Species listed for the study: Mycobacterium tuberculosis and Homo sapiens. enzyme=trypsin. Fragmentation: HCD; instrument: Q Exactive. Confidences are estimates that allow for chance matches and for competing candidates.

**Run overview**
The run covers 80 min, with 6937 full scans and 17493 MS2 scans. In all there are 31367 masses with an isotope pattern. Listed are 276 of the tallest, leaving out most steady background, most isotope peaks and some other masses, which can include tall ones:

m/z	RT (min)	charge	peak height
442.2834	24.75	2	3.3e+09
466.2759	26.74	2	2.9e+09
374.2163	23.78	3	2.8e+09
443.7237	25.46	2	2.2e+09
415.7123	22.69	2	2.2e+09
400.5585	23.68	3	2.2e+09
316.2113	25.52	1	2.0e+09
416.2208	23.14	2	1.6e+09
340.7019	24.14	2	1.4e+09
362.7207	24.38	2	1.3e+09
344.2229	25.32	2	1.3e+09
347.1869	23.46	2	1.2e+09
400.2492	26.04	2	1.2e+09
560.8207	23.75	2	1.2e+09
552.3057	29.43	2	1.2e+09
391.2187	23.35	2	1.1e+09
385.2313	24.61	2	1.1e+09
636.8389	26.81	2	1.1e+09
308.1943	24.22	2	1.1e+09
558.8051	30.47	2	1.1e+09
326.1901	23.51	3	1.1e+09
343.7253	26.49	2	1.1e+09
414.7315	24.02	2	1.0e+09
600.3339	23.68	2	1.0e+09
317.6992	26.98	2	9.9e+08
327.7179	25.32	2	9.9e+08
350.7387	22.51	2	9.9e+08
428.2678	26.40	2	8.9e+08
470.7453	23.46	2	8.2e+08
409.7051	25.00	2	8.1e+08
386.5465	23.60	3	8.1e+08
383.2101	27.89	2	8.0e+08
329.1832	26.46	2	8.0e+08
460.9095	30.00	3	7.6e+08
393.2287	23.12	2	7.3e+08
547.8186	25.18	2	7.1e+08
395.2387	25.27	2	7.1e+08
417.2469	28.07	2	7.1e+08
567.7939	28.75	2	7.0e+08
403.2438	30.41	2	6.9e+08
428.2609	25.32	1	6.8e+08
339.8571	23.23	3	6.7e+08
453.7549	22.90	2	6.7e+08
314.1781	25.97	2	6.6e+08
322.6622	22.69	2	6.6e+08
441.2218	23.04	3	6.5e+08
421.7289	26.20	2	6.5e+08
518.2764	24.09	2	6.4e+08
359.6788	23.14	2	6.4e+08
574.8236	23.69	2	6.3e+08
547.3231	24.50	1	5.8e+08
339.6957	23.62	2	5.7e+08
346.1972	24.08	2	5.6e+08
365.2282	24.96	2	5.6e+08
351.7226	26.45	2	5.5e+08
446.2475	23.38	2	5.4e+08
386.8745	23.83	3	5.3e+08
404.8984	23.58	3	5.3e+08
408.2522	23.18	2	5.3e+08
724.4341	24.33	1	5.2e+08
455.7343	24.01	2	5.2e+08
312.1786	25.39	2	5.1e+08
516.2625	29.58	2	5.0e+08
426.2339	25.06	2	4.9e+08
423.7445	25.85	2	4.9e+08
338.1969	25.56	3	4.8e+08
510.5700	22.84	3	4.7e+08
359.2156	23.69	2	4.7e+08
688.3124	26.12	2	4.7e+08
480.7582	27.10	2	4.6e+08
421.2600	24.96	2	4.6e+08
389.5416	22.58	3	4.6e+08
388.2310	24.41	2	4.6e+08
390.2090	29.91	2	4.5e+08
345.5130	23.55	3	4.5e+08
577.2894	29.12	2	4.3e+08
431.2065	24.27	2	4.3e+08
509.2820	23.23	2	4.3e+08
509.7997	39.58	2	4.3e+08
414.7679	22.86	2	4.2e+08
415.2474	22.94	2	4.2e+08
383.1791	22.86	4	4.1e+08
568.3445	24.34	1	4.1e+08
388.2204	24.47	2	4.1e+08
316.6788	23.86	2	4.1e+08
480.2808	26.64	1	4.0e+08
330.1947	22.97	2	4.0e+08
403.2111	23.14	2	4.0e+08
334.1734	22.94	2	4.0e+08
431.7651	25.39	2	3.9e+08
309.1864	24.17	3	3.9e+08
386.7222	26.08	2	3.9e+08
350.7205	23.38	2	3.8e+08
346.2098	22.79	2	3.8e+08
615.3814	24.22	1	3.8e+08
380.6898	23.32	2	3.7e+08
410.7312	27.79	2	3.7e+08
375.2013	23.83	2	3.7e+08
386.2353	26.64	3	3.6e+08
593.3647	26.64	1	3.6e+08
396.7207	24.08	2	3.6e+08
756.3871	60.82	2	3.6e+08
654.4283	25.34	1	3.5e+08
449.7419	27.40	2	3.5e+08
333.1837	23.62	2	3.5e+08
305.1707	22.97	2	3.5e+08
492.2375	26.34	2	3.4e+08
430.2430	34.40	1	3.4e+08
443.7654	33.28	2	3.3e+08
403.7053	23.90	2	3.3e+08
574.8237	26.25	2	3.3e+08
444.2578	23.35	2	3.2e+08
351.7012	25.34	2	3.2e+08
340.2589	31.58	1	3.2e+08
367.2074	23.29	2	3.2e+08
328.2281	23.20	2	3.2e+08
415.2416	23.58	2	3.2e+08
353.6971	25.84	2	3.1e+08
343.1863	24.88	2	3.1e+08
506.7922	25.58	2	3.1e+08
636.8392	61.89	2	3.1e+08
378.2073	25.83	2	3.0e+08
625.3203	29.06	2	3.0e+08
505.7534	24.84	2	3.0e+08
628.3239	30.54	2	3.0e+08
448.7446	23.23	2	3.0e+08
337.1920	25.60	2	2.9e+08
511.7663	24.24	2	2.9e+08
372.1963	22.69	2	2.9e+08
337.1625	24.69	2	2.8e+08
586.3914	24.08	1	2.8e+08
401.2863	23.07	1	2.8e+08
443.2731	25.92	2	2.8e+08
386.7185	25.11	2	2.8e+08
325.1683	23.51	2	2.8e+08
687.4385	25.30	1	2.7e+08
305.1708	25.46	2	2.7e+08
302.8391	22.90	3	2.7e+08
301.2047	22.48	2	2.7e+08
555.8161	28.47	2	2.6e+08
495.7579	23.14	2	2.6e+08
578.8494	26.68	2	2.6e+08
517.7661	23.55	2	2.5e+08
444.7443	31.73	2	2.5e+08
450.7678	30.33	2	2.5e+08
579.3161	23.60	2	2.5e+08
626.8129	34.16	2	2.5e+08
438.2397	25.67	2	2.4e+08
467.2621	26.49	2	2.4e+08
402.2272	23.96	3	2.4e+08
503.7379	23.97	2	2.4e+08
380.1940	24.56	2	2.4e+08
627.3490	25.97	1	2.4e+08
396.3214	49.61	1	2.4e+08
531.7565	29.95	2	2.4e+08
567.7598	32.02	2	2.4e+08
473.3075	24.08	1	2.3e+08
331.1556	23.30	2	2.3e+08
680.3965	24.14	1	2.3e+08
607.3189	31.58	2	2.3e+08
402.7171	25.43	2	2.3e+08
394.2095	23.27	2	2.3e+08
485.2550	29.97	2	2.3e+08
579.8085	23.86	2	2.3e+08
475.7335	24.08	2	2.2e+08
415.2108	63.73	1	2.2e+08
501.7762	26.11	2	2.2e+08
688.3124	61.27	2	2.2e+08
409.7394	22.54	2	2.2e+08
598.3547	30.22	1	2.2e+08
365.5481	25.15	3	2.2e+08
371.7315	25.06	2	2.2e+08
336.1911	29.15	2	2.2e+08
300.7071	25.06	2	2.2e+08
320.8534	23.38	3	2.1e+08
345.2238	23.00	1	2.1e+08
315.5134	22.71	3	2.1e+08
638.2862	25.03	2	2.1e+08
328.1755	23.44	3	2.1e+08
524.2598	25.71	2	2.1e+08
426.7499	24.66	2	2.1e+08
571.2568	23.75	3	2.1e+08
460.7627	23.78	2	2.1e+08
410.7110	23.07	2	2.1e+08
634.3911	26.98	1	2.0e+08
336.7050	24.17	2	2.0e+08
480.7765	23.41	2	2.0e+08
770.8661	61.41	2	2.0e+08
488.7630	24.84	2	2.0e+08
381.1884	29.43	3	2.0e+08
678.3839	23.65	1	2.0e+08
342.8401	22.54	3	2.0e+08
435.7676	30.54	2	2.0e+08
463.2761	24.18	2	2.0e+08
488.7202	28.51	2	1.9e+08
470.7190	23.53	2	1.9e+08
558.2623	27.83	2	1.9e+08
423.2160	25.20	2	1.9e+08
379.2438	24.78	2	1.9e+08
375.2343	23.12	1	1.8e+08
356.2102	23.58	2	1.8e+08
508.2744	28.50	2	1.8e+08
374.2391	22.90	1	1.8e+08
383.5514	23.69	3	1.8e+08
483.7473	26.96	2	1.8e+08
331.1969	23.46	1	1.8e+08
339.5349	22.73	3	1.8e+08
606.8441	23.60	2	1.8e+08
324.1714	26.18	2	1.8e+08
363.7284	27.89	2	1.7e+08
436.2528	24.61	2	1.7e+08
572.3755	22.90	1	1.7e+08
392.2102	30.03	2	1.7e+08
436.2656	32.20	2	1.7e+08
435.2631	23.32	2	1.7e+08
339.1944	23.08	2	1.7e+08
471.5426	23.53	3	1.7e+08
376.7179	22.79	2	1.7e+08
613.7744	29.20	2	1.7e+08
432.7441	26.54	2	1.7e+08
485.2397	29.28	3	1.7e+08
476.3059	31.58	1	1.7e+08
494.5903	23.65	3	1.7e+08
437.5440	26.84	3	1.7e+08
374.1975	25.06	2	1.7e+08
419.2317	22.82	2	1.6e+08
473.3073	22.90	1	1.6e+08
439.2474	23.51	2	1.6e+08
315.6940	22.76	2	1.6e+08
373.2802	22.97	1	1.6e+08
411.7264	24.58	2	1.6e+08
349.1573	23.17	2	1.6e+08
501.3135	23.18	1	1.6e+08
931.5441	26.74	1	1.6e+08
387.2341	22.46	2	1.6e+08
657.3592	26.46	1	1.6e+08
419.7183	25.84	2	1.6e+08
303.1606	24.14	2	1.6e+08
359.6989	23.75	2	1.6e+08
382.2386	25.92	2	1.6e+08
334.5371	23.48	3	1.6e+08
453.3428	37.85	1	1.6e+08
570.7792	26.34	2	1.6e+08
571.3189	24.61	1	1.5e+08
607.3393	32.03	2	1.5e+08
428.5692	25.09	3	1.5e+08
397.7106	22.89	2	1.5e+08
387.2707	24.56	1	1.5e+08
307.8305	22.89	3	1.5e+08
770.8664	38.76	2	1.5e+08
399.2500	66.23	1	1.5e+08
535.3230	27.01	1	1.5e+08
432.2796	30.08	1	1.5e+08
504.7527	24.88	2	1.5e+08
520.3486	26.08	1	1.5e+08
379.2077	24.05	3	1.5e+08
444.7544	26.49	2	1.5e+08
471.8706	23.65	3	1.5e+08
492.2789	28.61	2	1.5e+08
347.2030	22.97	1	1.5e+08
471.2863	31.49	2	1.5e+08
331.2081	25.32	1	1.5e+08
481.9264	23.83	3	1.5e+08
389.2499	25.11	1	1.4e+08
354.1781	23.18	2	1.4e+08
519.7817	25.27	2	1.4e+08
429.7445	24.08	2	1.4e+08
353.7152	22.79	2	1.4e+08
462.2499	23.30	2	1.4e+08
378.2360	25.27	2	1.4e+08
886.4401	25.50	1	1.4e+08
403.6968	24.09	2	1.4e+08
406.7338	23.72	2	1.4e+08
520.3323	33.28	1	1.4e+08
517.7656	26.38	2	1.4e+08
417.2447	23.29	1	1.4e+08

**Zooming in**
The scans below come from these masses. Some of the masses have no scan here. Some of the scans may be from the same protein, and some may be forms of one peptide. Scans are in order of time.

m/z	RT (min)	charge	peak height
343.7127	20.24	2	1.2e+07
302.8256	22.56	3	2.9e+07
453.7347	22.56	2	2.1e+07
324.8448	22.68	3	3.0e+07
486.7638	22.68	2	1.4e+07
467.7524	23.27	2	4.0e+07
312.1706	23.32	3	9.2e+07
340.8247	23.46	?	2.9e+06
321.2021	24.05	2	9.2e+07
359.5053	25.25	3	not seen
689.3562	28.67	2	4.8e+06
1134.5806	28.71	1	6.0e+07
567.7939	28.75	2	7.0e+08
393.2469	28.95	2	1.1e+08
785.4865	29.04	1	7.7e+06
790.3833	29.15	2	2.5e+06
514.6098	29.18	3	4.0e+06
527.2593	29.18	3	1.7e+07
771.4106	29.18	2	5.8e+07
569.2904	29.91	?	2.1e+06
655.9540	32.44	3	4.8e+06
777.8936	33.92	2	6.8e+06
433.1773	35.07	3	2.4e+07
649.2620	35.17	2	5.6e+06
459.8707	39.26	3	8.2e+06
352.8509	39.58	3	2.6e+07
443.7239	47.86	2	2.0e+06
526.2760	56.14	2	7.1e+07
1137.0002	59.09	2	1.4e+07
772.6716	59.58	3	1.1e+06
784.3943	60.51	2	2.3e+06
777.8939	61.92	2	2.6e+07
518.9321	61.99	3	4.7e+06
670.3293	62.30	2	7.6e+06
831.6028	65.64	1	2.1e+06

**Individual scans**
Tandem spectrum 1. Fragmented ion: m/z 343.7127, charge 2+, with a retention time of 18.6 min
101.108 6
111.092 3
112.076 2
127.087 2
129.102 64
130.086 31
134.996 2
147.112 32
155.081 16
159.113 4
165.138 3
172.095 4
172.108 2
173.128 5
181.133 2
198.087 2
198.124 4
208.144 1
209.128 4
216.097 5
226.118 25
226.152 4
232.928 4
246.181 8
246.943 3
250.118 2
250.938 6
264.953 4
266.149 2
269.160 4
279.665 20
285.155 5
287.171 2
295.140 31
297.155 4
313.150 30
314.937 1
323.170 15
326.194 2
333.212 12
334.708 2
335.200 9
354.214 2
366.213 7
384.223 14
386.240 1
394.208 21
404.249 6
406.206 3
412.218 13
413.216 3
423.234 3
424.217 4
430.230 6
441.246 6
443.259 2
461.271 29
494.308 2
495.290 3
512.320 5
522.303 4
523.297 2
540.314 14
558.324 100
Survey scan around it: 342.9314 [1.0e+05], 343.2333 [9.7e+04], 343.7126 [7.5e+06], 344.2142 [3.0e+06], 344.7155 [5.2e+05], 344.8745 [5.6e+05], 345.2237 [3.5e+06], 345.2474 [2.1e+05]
Call: KPGASVK
Match confidence: 0.99
Peak labels: a1 101.108; int PG-CO 127.087; y1-H2O 129.102; y1-NH3 130.086; y1 147.112; int PG 155.081; int GAS-H2O 198.087; b2-H2O 208.144; b2-NH3 209.128; int GAS 216.097; int PGA 226.118; b2 226.152; y2 246.181; b3-NH3 266.149; y6++ 279.665; int PGAS 313.150; y3 333.212; precursor-H2O++ 334.708; precursor-NH3++ 335.200; b4 354.214; y4-H2O 386.240; y4 404.249; int PGASV 412.218; b5-H2O 423.234; b5-NH3 424.217; b5 441.246; y5-H2O 443.259; y5 461.271; a6 512.320; b6-H2O 522.303; b6 540.314; y6 558.324

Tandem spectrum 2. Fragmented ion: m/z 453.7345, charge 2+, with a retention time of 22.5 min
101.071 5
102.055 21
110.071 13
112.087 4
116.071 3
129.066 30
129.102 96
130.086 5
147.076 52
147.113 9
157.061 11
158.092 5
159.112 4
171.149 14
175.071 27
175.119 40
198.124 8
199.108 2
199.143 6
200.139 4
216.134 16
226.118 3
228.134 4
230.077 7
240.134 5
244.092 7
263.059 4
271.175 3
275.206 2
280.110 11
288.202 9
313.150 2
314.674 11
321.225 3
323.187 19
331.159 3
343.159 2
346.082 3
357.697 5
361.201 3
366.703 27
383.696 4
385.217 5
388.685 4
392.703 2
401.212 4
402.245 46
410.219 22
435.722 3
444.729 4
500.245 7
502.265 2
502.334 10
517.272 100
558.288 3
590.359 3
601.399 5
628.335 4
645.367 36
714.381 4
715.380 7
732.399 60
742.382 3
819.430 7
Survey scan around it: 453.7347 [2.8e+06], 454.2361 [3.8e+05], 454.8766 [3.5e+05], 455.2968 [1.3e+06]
Call: SSSKDNIR
Match confidence: 0.99
Peak labels: immonium R-NH3 112.087; a2 147.076; b2-H2O 157.061; y1-NH3 158.092; b2 175.071; y1 175.119; int SK-H2O 198.124; int NI-CO 200.139; int SK 216.134; int NI 228.134; int DN 230.077; b3-H2O 244.092; y2-NH3 271.175; y2 288.202; int SKD-H2O 313.150; y5-NH3++ 314.674; y5++ 323.187; int SKD 331.159; int DNI 343.159; y6-H2O++ 357.697; y6++ 366.703; y3-NH3 385.217; y7-H2O++ 401.212; y3 402.245; y7++ 410.219; precursor-H2O++ 444.729; y4-NH3 500.245; y4 517.272; y5-NH3 628.335; y5 645.367; y6-H2O 714.381; y6 732.399; y7 819.430

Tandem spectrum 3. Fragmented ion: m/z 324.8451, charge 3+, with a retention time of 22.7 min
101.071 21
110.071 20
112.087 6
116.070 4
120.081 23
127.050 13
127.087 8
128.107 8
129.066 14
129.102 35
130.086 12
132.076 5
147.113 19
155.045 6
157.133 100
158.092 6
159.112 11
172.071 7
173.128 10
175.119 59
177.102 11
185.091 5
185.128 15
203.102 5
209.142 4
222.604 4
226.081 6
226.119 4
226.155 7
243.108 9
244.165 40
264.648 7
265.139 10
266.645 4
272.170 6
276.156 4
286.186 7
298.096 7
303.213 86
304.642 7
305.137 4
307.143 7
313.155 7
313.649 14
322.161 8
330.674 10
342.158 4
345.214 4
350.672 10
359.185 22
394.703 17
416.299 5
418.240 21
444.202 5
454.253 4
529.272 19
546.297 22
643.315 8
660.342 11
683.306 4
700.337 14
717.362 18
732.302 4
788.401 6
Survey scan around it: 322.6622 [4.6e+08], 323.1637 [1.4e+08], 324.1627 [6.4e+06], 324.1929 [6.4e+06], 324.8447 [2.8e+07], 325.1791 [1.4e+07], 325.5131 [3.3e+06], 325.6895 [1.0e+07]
Call: ALAGNQDKR
Match confidence: 0.99
Peak labels: immonium Q 101.071; immonium R-NH3 112.087; int AG 129.066; a2 157.133; y1-NH3 158.092; int GN 172.071; y1 175.119; b2 185.128; int NQ 243.108; y4-H2O++ 264.648; y4-NH3++ 265.139; y2-NH3 286.186; y2 303.213; y5-NH3++ 322.161; y5++ 330.674; y6-NH3++ 350.672; y6++ 359.185; y7++ 394.703; y3 418.240; y4-NH3 529.272; y4 546.297; y5-NH3 643.315; y5 660.342; y6-NH3 700.337; y6 717.362; y7 788.401

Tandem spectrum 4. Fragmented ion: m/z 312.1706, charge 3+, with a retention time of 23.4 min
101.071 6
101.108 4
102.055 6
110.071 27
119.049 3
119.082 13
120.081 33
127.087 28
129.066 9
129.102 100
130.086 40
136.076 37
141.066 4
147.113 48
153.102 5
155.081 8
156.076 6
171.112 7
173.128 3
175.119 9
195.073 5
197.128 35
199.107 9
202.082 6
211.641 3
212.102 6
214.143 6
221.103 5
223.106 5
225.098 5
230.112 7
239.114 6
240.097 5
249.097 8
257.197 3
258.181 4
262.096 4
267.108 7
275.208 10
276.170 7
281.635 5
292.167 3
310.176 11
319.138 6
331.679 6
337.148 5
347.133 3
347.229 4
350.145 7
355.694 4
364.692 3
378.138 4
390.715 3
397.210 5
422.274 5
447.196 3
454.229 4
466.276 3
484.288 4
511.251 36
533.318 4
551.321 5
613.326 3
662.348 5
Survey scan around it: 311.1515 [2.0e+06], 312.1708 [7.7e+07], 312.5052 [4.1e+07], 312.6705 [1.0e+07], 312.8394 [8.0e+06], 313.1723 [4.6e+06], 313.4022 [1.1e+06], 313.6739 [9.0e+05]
Call: GPTQEFKK
Match confidence: 0.99
Peak labels: immonium Q 101.071; immonium K 101.108; immonium E 102.055; immonium F 120.081; a2 127.087; y1-H2O 129.102; y1-NH3 130.086; y1 147.113; b2 155.081; y3++ 211.641; y2-H2O 257.197; y2-NH3 258.181; y2 275.208; y5-NH3++ 331.679; y6++ 390.715; y3 422.274; y4 551.321; y5-NH3 662.348

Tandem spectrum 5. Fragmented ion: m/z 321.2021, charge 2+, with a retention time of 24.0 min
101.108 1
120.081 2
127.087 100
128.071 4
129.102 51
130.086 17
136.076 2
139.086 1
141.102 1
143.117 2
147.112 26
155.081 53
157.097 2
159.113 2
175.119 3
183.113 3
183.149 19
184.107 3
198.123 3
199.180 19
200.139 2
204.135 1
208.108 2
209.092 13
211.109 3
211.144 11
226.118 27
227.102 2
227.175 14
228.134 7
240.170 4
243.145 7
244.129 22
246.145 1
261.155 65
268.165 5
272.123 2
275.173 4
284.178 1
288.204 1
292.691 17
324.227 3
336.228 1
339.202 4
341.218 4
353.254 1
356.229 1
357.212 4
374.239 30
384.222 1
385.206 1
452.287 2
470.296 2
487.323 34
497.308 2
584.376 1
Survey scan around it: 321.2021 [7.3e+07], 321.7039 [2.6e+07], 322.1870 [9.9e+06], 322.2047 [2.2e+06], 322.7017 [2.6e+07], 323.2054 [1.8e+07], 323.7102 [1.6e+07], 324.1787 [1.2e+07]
Call: PVAIGGK
Match confidence: 0.45
Other candidates: IPAVGGK, probability 0.10
Peak labels for the leading candidate: immonium K 101.108; y1-H2O 129.102; y1-NH3 130.086; y1 147.112; y2 204.135; int IGG 228.134; a3 240.170; y3-H2O 243.145; y3-NH3 244.129; y3 261.155; b3 268.165; int VAIG 341.218; y4-H2O 356.229; y4-NH3 357.212; y4 374.239

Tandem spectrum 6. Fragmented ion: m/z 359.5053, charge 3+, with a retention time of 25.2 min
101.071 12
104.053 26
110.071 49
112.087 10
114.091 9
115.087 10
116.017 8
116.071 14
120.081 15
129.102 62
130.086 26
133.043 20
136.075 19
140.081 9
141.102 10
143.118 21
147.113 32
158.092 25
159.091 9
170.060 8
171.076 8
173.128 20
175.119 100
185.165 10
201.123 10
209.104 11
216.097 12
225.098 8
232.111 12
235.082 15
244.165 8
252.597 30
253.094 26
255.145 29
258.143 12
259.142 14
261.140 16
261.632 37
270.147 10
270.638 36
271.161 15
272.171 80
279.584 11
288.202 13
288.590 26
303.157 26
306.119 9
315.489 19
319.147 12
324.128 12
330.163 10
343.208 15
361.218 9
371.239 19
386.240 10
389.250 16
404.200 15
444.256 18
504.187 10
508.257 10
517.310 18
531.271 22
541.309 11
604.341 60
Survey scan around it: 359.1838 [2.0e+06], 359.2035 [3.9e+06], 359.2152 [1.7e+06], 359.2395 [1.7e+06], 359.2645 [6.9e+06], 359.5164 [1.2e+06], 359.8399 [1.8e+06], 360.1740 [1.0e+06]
Call: DHAVDLIQK with a calcium ion in place of two protons (+37.947 Da) (unlocalised)
Match confidence: 0.90
Peak labels: immonium Q 101.071; immonium H 110.071; y1-H2O 129.102; y1-NH3 130.086; y1 147.113; a2 225.098; b2-H2O 235.082; b2 253.094; y2-NH3 258.143; b5-H2O++ 279.584; b5++ 288.590; b3-H2O 306.119; y5-NH3++ 319.147; b3 324.128; y7-NH3++ 404.200

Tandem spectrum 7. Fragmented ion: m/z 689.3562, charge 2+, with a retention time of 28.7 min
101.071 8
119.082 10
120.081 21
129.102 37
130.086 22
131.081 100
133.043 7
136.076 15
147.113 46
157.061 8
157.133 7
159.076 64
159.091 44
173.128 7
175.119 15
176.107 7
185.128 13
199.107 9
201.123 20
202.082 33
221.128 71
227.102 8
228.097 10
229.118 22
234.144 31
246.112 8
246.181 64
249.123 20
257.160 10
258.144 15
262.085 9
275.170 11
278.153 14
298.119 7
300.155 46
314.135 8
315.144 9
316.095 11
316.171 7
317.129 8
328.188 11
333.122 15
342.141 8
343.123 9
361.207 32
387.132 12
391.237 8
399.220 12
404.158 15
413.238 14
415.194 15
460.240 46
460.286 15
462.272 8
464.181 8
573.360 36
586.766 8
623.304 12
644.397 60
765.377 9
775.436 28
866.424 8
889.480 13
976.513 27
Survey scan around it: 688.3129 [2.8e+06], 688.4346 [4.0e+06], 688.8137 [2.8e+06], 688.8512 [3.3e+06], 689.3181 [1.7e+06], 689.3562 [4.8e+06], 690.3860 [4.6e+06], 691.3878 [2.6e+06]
Call: SRSASNMAIVDVK
Match confidence: 0.90
Peak labels: y1-H2O 129.102; y1-NH3 130.086; y1 147.113; y2 246.181; int MAI 316.171; int NMA 317.129; int IVD 328.188; int SNM 333.122; y3 361.207; int ASNM 404.158; y5 573.360; y6 644.397; y7 775.436; y8 889.480; y9 976.513

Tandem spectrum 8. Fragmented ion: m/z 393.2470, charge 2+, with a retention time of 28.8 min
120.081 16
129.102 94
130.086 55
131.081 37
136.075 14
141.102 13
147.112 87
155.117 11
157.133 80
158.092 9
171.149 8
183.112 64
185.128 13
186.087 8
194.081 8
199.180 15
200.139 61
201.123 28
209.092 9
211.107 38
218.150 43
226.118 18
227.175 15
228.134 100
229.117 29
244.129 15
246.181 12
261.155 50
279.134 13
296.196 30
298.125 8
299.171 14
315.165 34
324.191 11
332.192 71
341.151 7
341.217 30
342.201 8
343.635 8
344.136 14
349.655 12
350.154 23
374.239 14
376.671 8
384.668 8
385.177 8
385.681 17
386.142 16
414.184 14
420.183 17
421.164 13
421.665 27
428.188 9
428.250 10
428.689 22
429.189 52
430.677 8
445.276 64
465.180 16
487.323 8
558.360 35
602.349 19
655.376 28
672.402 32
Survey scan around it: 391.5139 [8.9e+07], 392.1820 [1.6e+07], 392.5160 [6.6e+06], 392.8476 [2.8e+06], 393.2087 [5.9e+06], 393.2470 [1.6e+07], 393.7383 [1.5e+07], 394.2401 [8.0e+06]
Call: LNILNAK
Match confidence: 0.99
Peak labels: y1-H2O 129.102; y1-NH3 130.086; y1 147.112; int NA-CO 158.092; int NA 186.087; int IL-CO 199.180; a2 200.139; y2-NH3 201.123; b2-NH3 211.107; y2 218.150; int IL 227.175; b2 228.134; int LNA 299.171; y3-NH3 315.165; b3-NH3 324.191; y3 332.192; b3 341.217; y4-NH3 428.250; y4 445.276; y5 558.360; y6-NH3 655.376; y6 672.402

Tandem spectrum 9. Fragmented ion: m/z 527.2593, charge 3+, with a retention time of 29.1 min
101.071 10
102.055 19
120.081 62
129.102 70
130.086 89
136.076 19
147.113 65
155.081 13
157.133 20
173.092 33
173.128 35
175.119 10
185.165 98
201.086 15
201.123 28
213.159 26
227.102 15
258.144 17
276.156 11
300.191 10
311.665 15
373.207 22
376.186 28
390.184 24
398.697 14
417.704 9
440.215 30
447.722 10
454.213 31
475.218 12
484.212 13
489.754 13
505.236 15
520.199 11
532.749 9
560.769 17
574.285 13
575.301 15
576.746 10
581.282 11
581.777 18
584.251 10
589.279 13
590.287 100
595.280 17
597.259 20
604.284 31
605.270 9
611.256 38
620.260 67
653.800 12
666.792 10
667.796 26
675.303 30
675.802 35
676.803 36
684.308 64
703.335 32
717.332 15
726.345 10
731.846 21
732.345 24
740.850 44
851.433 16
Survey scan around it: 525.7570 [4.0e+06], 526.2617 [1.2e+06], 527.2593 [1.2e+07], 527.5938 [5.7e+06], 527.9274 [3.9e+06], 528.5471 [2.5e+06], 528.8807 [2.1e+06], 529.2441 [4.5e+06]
Call: VLSLAQEQVGGSPEK and a calcium ion in place of two protons (+37.947 Da), position not fixed by the fragments
Match confidence: 0.90
Peak labels: immonium Q 101.071; immonium E 102.055; y1-H2O 129.102; y1-NH3 130.086; y1 147.113; a2 185.165; b2 213.159; y2-H2O 258.144; y2 276.156; b3 300.191; y3 373.207; y6 574.285; y11++ 584.251; y13-H2O++ 675.303; y13-H2O++ iso1 675.802; y13++ 684.308; y14-H2O++ 731.846; y14-H2O++ iso1 732.345; y14++ 740.850

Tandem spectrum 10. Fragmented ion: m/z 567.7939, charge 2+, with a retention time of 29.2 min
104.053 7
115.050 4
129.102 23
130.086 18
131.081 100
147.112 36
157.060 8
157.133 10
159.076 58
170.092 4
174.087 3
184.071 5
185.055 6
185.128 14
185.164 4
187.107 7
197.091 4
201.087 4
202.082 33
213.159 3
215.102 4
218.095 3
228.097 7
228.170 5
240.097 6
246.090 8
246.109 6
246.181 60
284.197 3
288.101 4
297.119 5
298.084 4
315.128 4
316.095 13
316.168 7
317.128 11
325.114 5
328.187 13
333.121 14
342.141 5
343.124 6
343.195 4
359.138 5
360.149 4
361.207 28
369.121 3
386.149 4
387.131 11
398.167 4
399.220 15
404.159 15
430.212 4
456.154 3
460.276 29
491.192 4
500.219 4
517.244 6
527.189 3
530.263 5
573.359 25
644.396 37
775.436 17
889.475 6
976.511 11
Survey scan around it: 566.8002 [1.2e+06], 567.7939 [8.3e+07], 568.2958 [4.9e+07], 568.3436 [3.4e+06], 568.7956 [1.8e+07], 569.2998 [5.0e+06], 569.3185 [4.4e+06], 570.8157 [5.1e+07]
Relative to scan 7, this peptide measures about 243.12 Da lighter. Recurring here: that scan's y1, y2, y3, y5, y6, y7, y8 and y9.
Call: SASNMAIVDVK
Match confidence: 0.99
Peak labels: immonium M 104.053; y1-H2O 129.102; y1-NH3 130.086; a2 131.081; y1 147.112; int AI-CO 157.133; b2 159.076; int SN-CO 174.087; int SN-H2O 184.071; int AI 185.128; int IV-CO 185.164; int VD-CO 187.107; int SN 202.082; int IV 213.159; int VD 215.102; int NM-CO 218.095; b3-H2O 228.097; y2-H2O 228.170; int NM 246.090; b3 246.109; y2 246.181; int AIV 284.197; int MAI 316.168; int NMA 317.128; int IVD 328.187; int SNM 333.121; b4-H2O 342.141; b4-NH3 343.124; y3-H2O 343.195; b4 360.149; y3 361.207; int AIVD 399.220; int ASNM 404.159; int NMAI 430.212; y4 460.276; b5 491.192; y5 573.359; y6 644.396; y7 775.436; y8 889.475; y9 976.511

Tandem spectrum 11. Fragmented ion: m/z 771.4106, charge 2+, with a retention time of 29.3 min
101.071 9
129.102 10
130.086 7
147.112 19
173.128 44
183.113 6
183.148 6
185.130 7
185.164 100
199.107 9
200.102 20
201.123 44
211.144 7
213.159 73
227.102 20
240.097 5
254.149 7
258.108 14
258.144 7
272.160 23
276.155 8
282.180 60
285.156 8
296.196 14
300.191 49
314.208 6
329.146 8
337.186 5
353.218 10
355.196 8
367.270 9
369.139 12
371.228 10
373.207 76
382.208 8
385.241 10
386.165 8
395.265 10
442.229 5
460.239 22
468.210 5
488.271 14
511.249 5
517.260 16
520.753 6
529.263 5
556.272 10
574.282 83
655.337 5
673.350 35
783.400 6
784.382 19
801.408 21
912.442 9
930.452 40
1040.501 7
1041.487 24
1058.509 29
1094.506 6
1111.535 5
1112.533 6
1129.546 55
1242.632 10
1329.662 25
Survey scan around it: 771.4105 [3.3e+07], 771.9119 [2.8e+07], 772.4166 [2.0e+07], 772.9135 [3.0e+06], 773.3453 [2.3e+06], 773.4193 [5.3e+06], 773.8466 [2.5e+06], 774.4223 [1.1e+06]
Compared with scan 9, this peptide measures about 37.95 Da lighter. Recurring here: scan 9's b2, b3, y1, y2, y3 and y6.
Call: VLSLAQEQVGGSPEK
Match confidence: 0.99
Peak labels: immonium Q 101.071; y1-H2O 129.102; y1-NH3 130.086; y1 147.112; int LS-CO 173.128; int LS-H2O 183.113; int LA 185.130; a2 185.164; int PE-CO 199.107; int AQ 200.102; int LS 201.123; b2 213.159; int PE 227.102; int QE-H2O 240.097; int SLA-H2O 254.149; int QE 258.108; y2-H2O 258.144; int SLA 272.160; y2 276.155; b3-H2O 282.180; int QVG 285.156; int LSL-H2O 296.196; b3 300.191; int LSL 314.208; int AQE 329.146; y3-H2O 355.196; y3 373.207; int LSLA 385.241; int QEQ 386.165; b4-H2O 395.265; y4-H2O 442.229; y4 460.239; y5 517.260; y10-H2O++ 520.753; y6-H2O 556.272; y6 574.282; y7-H2O 655.337; y7 673.350; y8-H2O 783.400; y8-NH3 784.382; y8 801.408; y9-H2O 912.442; y9 930.452; y10-H2O 1040.501; y10-NH3 1041.487; y10 1058.509; y11-H2O 1111.535; y11-H2O iso1 1112.533; y11 1129.546; y12 1242.632; y13 1329.662

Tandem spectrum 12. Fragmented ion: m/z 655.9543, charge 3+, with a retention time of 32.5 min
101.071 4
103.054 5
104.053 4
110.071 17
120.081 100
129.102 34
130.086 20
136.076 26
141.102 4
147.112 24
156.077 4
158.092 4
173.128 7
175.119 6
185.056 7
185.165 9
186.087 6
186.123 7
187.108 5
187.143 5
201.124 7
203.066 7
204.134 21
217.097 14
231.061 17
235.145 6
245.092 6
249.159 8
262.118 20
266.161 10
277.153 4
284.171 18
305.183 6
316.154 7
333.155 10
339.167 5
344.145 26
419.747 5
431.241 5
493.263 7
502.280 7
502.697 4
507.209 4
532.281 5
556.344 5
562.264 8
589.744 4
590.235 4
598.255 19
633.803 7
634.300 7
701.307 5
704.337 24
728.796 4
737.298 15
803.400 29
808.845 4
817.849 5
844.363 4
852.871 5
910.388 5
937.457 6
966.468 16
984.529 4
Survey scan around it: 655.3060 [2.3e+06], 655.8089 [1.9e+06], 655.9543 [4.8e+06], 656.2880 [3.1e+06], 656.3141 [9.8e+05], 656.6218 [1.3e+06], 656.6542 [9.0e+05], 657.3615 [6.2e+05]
Call: FNAVLTNPQGDYDTSTGK and a calcium ion in place of two protons (+37.947 Da), position not fixed by the fragments
Match confidence: 0.40
Peak labels: immonium Q 101.071; immonium F 120.081; y1-H2O 129.102; y1-NH3 130.086; immonium Y 136.076; y1 147.112; y2-H2O 186.123; y2-NH3 187.108; y2 204.134; b2-NH3 245.092; b2 262.118; y3 305.183; b3 333.155; y5 493.263; y15-NH3++ 808.845; y16-NH3++ 844.363; y16++ 852.871

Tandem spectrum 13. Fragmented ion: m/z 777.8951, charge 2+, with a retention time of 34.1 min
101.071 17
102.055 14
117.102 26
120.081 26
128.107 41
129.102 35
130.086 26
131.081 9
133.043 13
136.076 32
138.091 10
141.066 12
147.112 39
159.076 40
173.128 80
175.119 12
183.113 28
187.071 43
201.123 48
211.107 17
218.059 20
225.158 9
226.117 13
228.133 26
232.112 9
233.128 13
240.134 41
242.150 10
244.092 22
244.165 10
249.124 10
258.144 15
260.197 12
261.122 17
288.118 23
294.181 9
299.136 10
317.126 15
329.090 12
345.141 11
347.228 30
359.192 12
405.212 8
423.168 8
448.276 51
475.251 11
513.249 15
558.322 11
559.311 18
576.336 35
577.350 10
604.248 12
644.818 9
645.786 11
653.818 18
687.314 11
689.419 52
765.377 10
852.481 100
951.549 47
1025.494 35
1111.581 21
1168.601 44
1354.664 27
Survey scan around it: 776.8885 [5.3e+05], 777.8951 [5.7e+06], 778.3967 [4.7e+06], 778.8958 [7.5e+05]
Call: VTGEGC(+57.02)VYLQTSLK
Match confidence: 0.99
Peak labels: immonium Q 101.071; immonium E 102.055; y1-H2O 129.102; y1-NH3 130.086; int TG-CO 131.081; immonium C(cam) 133.043; immonium Y 136.076; int TG-H2O 141.066; y1 147.112; int TG 159.076; a2 173.128; b2-H2O 183.113; int GE 187.071; b2 201.123; int GC(+57.02) 218.059; b3-H2O 240.134; int LQ 242.150; int GEG 244.092; b3 258.144; y2 260.197; int TGE 288.118; int GC(+57.02)V 317.126; int TGEG 345.141; y3 347.228; int YLQ 405.212; int C(+57.02)VY 423.168; y4 448.276; y5-H2O 558.322; y5-NH3 559.311; y5 576.336; y6 689.419; y7 852.481; y8 951.549; y9 1111.581; y10 1168.601; y12 1354.664

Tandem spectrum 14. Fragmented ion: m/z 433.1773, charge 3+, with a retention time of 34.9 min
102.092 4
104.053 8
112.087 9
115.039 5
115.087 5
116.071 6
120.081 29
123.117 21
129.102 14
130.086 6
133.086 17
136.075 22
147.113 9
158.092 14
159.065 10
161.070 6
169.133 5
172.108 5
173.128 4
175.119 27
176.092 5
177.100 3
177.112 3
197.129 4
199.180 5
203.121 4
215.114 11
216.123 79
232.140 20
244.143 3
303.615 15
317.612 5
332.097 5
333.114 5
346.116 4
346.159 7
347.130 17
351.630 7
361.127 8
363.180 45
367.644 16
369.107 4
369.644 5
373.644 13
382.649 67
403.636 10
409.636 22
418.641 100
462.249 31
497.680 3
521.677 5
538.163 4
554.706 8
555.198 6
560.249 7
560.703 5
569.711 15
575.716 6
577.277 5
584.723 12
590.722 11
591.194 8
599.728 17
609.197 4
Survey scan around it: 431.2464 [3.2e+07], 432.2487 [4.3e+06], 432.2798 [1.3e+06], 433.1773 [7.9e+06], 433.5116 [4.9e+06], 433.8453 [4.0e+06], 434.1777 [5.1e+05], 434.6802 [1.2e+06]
Call: VGFYESDVMGR plus a calcium ion in place of two protons (+37.947 Da), site not determined
Match confidence: 0.90
Peak labels: immonium M 104.053; immonium R-NH3 112.087; immonium F 120.081; a2 129.102; immonium Y 136.075; y1-NH3 158.092; y1 175.119; y2-NH3 215.114; y2 232.140; y3 363.180; y4 462.249; y8++ 497.680; y5-NH3 560.249; y5 577.277; y10-H2O++ 590.722; y10++ 599.728

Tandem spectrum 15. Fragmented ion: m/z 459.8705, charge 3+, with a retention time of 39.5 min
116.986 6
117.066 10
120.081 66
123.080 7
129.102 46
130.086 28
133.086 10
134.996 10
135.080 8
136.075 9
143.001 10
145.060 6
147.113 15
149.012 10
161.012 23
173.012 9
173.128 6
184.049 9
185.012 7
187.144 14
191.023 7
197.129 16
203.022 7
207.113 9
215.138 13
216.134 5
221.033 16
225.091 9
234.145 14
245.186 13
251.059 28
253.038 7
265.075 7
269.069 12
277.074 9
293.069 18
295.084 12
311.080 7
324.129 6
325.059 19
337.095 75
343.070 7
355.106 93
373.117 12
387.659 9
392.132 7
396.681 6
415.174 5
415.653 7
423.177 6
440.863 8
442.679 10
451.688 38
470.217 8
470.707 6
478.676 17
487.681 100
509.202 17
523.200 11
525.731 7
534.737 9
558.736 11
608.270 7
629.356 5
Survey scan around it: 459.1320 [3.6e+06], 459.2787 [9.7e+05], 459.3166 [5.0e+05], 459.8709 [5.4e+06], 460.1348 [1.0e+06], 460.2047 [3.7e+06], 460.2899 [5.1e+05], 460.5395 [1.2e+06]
Call: GSFEFPVGDAVSK and a calcium ion in place of two protons (+37.947 Da), position not fixed by the fragments
Match confidence: 0.40
Peak labels: a2 117.066; immonium F 120.081; y1-H2O 129.102; y1-NH3 130.086; b2 145.060; y1 147.113; y2-H2O 216.134; y2 234.145; y8-H2O++ 396.681; y12+++ 440.863; y9-H2O++ 470.217; y9-NH3++ 470.707; y10-H2O++ 534.737; y11-H2O++ 608.270

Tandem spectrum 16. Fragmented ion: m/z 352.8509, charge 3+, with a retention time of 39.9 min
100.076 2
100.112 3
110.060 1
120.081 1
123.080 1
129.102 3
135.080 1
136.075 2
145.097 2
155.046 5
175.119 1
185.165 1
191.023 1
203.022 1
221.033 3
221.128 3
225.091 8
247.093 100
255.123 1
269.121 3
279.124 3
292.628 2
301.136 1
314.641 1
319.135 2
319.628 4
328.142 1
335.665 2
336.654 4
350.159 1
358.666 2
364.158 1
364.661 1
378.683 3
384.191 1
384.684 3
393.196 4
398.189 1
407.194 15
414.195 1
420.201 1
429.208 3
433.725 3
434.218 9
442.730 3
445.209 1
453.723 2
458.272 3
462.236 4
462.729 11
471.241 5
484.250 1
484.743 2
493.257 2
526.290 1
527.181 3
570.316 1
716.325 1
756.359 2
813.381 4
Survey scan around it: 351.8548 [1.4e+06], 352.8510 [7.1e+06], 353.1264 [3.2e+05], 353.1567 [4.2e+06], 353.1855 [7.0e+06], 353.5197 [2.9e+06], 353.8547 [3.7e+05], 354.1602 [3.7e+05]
Call: none found

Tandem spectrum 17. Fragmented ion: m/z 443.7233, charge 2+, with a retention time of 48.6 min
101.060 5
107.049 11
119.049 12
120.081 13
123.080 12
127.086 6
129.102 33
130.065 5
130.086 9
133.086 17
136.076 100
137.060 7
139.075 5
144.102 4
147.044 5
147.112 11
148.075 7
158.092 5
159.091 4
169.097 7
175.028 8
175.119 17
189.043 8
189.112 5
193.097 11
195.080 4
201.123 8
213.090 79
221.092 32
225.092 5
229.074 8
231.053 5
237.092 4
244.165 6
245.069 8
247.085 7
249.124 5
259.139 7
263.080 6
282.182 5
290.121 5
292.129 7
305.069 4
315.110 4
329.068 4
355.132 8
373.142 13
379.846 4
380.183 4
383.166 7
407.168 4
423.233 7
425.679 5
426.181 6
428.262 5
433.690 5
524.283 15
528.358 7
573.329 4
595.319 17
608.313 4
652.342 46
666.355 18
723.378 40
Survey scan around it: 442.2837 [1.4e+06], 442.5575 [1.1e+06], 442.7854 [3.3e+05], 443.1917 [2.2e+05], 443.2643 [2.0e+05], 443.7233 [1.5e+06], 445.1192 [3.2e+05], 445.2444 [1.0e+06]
Call: YGAATFTR
Match confidence: 0.99
Peak labels: immonium F 120.081; immonium Y 136.076; y1-NH3 158.092; y1 175.119; a2 193.097; b2 221.092; y2-NH3 259.139; b3 292.129; y3 423.233; y4 524.283; y5 595.319; y6 666.355; y7 723.378

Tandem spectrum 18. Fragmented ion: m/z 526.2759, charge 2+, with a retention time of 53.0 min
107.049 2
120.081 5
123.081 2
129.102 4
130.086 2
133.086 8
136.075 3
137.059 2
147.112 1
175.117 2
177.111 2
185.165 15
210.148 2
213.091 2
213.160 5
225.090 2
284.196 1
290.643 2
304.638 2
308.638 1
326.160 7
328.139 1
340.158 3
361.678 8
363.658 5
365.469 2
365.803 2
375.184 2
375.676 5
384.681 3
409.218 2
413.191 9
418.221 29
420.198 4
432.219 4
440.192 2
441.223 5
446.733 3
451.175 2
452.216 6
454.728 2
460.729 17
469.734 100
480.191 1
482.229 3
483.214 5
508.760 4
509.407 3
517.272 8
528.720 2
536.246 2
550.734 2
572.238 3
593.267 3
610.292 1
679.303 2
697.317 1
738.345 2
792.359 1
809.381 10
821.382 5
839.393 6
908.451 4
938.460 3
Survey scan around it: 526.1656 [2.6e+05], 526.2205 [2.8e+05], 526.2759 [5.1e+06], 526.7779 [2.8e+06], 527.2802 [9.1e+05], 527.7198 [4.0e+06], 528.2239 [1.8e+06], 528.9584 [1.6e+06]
Call: IVAC(+57.02)QAFSR
Match confidence: 0.30
Peak labels: immonium F 120.081; y1 175.117; a2 185.165; b2 213.160; b3 284.196; y6-H2O++ 375.676; y6++ 384.681; y3 409.218; y7++ 420.198; y8-H2O++ 460.729; y8++ 469.734; precursor-H2O++ 517.272; y7-H2O 821.382; y7 839.393; y8 938.460

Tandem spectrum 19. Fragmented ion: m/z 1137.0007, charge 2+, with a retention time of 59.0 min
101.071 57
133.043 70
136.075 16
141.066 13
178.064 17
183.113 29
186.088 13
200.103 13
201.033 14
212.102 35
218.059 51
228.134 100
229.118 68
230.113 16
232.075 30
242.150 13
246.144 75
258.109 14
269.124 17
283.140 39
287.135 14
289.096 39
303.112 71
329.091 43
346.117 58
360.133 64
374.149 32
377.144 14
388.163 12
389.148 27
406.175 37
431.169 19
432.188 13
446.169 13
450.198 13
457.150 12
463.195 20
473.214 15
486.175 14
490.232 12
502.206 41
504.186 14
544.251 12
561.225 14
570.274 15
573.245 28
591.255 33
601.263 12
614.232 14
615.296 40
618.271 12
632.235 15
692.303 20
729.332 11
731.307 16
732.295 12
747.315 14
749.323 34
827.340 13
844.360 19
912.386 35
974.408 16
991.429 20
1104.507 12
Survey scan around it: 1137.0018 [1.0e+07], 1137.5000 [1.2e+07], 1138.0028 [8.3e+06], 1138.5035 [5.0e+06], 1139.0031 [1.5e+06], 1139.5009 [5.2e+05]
Call: AAC(+57.02)AQLNDFLQEYGTQGC(+57.02)QV
Match confidence: 0.99
Peak labels: immonium Q 101.071; immonium C(cam) 133.043; immonium Y 136.075; y2-H2O 228.134; y2-NH3 229.118; y2 246.144; int GTQ-H2O 269.124; int GTQ 287.135; b3 303.112; int QGC(+57.02) 346.117; int C(+57.02)AQ 360.133; b4 374.149; int NDF 377.144; y3-H2O 388.163; y3-NH3 389.148; y3 406.175; int AC(+57.02)AQ 431.169; y4-NH3 446.169; int YGTQ 450.198; y4 463.195; int C(+57.02)AQL 473.214; int LNDF 490.232; b5 502.206; y5 591.255; b6 615.296; y6 692.303; b7 729.332; y7-H2O 731.307; y7-NH3 732.295; y7 749.323; b8-NH3 827.340; b8 844.360; y8 912.386; b9-NH3 974.408; b9 991.429; b10 1104.507

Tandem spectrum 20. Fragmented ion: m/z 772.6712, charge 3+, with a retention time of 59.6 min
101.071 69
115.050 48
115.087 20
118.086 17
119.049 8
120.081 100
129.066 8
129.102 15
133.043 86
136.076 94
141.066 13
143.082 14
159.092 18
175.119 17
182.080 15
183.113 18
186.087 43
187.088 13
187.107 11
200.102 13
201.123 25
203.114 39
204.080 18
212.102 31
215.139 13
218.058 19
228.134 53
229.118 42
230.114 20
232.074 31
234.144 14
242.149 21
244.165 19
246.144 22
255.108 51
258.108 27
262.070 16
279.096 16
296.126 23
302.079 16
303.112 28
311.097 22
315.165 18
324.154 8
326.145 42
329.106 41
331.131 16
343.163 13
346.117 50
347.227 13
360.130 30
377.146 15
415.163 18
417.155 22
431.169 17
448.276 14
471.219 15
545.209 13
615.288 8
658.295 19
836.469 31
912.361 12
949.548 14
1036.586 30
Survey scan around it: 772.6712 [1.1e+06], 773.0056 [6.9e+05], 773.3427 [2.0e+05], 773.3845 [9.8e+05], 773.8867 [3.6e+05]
Call: (+43.01)-AAC(+57.02)AQLNDFLQEYGTQGC(+57.02)QV
Match confidence: 0.40
Peak labels: immonium Q 101.071; b1 115.050; y1 118.086; immonium F 120.081; immonium C(cam) 133.043; immonium Y 136.076; b2 186.087; y2-H2O 228.134; y2-NH3 229.118; y2 246.144; int AC(+57.02)A 303.112; int LND 343.163; b3 346.117; int C(+57.02)AQ 360.130; int NDF 377.146; b4 417.155; int AC(+57.02)AQ 431.169; int QLND 471.219; b5 545.209; b6 658.295

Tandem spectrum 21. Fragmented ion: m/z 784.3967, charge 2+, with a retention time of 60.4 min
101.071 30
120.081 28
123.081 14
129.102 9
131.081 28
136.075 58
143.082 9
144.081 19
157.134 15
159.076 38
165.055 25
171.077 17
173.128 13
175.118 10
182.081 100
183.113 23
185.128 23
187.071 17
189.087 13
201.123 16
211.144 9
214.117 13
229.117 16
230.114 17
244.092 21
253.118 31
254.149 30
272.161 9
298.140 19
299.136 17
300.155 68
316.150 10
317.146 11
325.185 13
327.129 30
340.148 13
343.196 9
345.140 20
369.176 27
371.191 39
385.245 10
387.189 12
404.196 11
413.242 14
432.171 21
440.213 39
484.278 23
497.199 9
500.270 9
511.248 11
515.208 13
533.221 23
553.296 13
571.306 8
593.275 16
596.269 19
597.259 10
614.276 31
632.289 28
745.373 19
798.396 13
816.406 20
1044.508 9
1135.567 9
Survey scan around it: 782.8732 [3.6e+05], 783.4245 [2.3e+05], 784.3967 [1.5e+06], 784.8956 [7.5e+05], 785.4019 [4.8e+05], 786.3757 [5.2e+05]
Call: STQDTVIALDALSAY
Match confidence: 0.99
Peak labels: immonium Q 101.071; immonium Y 136.075; b2-H2O 171.077; y1 182.081; b2 189.087; y2 253.118; int ALS-H2O 254.149; int ALS 272.161; int DTV-H2O 298.140; b3-H2O 299.136; int ALD 300.155; int DTV 316.150; b3 317.146; int TQD-H2O 327.129; y3 340.148; int ALSA 343.196; int TQD 345.140; int ALDA 371.191; int TVIA 385.245; int DALS 387.189; int IALD 413.242; b4 432.171; b5-H2O 515.208; b5 533.221; b6-H2O 614.276; b6 632.289; b7 745.373; b8-H2O 798.396; b8 816.406; b10 1044.508

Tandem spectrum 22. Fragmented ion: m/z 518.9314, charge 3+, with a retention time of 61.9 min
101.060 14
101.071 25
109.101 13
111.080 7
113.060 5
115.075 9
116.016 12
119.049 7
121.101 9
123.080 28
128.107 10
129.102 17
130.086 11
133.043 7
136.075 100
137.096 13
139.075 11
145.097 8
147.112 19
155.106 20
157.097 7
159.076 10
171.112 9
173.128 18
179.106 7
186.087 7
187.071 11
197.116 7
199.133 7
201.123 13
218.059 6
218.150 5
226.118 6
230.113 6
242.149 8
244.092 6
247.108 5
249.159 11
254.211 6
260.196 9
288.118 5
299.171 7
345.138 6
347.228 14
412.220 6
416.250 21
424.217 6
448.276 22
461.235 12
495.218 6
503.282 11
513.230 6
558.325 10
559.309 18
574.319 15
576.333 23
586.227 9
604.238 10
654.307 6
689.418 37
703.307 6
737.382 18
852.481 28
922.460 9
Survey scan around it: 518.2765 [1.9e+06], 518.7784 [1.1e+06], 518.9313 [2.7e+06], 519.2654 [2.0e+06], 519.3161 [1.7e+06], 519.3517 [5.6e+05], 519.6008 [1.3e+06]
Same neutral mass as scan 13, in a different charge state, but 28 min later. Shared peaks include scan 13's b2, y1, y2, y3, y4, y5, y6 and y7.
Call: VTGEGC(+57.02)VYLQTSLK
Match confidence: 0.99
Peak labels: immonium Q 101.071; y1-H2O 129.102; y1-NH3 130.086; immonium C(cam) 133.043; immonium Y 136.075; y1 147.112; int TG 159.076; a2 173.128; int GE 187.071; b2 201.123; int GC(+57.02) 218.059; int QT 230.113; int LQ 242.149; int GEG 244.092; y2 260.196; int TGE 288.118; int TGEG 345.138; y3 347.228; y4 448.276; y5-H2O 558.325; y5-NH3 559.309; y5 576.333; b6-H2O 586.227; b6 604.238; y6 689.418; b7 703.307; y7 852.481
Further peaks fit a co-eluting peptide: LGQYASPTAK (2+), giving b2 171.112; y2 218.150; b3 299.171; y4 416.250; y5 503.282; y6 574.319; y7 737.382; y9 922.460

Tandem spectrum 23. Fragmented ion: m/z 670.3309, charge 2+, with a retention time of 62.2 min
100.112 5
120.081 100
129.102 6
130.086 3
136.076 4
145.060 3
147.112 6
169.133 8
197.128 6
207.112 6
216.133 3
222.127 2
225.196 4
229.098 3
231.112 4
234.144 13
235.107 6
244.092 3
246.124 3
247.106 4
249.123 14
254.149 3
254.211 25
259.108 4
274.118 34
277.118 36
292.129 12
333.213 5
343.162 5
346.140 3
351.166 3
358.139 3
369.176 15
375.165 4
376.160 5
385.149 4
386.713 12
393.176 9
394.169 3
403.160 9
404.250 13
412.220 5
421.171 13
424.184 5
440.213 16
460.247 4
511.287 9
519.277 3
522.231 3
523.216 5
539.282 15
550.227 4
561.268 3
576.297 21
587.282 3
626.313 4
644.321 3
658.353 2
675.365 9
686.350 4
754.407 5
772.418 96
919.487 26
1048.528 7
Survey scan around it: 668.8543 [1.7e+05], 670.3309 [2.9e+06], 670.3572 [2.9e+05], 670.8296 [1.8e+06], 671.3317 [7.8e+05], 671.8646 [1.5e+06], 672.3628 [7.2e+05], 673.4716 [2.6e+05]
Call: GSFEFPVGDAVSK
Match confidence: 0.99
Peak labels: immonium F 120.081; y1-H2O 129.102; y1-NH3 130.086; b2 145.060; y1 147.112; int PV-CO 169.133; int PV 197.128; int SF-CO 207.112; y2-H2O 216.133; y2 234.144; int SF 235.107; int GDA 244.092; int FE-CO 249.123; int PVG 254.149; int FE-H2O 259.108; b3-H2O 274.118; int FE 277.118; b3 292.129; y3 333.213; int VGDA 343.162; int PVGD 369.176; y8++ 386.713; a4 393.176; b4-H2O 403.160; y4 404.250; b4 421.171; int FEF 424.184; int PVGDA 440.213; y9++ 460.247; y5 519.277; int PVGDAV 539.282; b5-H2O 550.227; y6 576.297; y7 675.365; y8-H2O 754.407; y8 772.418; y9 919.487; y10 1048.528

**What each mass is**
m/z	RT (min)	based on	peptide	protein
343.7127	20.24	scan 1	KPGASVK	IGHV1-3 (or a close relative)
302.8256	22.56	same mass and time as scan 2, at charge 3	SSSKDNIR	CP
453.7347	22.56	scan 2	SSSKDNIR	CP
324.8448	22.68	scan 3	ALAGNQDKR	A2M
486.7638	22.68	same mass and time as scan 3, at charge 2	ALAGNQDKR	A2M
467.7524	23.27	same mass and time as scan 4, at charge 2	GPTQEFKK	A2M
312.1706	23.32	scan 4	GPTQEFKK	A2M
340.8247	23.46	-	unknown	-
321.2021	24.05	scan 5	PVAIGGK (only a guess)	-
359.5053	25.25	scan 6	DHAVDLIQK with a calcium ion in place of two protons (+37.947 Da); the site is not settled	C4A (or a close relative)
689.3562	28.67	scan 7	SRSASNMAIVDVK	A2M
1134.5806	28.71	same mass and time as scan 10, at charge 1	SASNMAIVDVK	A2M
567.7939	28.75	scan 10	SASNMAIVDVK	A2M
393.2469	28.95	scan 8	LNILNAK	SERPIND1
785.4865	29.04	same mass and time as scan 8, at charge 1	LNILNAK	SERPIND1
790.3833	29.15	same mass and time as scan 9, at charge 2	VLSLAQEQVGGSPEK + a calcium ion in place of two protons (+37.947 Da) (site open)	C4A (or a close relative)
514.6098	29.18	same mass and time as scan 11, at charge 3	VLSLAQEQVGGSPEK	C4A (or a close relative)
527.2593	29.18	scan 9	VLSLAQEQVGGSPEK with a calcium ion in place of two protons (+37.947 Da); the site is not settled	C4A (or a close relative)
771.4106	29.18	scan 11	VLSLAQEQVGGSPEK	C4A (or a close relative)
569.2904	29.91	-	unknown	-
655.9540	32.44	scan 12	FNAVLTNPQGDYDTSTGK with a calcium ion in place of two protons (+37.947 Da); the site is not settled (only a guess)	C1QC, if the peptide is right
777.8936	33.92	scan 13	VTGEGC(+57.02)VYLQTSLK	A2M
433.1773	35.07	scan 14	VGFYESDVMGR, carrying a calcium ion in place of two protons (+37.947 Da) at an undetermined site	A2M
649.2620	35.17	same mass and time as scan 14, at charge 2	VGFYESDVMGR plus a calcium ion in place of two protons (+37.947 Da), site not determined	A2M
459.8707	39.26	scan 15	GSFEFPVGDAVSK with a calcium ion in place of two protons (+37.947 Da); the site is not settled (only a guess)	C4A (or a close relative), if the peptide is right
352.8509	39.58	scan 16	unknown	-
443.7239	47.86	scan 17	YGAATFTR	A2M (or a close relative)
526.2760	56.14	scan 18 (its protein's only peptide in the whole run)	IVAC(+57.02)QAFSR (only a guess)	HEATR4, if the peptide is right (rests on one peptide)
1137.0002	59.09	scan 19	AAC(+57.02)AQLNDFLQEYGTQGC(+57.02)QV	C4A (or a close relative)
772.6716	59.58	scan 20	(+43.01)-AAC(+57.02)AQLNDFLQEYGTQGC(+57.02)QV (only a guess)	C4A (or a close relative), if the peptide is right
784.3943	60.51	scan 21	STQDTVIALDALSAY	C4A (or a close relative)
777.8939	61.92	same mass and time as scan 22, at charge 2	VTGEGC(+57.02)VYLQTSLK	A2M
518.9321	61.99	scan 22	VTGEGC(+57.02)VYLQTSLK	A2M
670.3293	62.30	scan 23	GSFEFPVGDAVSK	C4A (or a close relative)
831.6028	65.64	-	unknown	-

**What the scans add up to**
- Scans 3, 4, 7, 10, 13, 14, 17 and 22: 7 peptides of Alpha-2-macroglobulin (A2M, P01023). These scans cover residues 109-116, 705-715, 1155-1163, 1264-1271, 1316-1329 and 1372-1384 of its 1474 residues. 1 of the peptides could also come from a close relative.
- Scans 6, 9, 11, 19, 21 and 23: 5 peptides of Complement C4-A (C4A, P0C0L4). These scans cover residues 917-929, 1043-1051, 1085-1099, 1301-1315 and 1725-1744 of its 1744 residues. Each could also come from a close relative. Scans 15 and 20 may belong here too.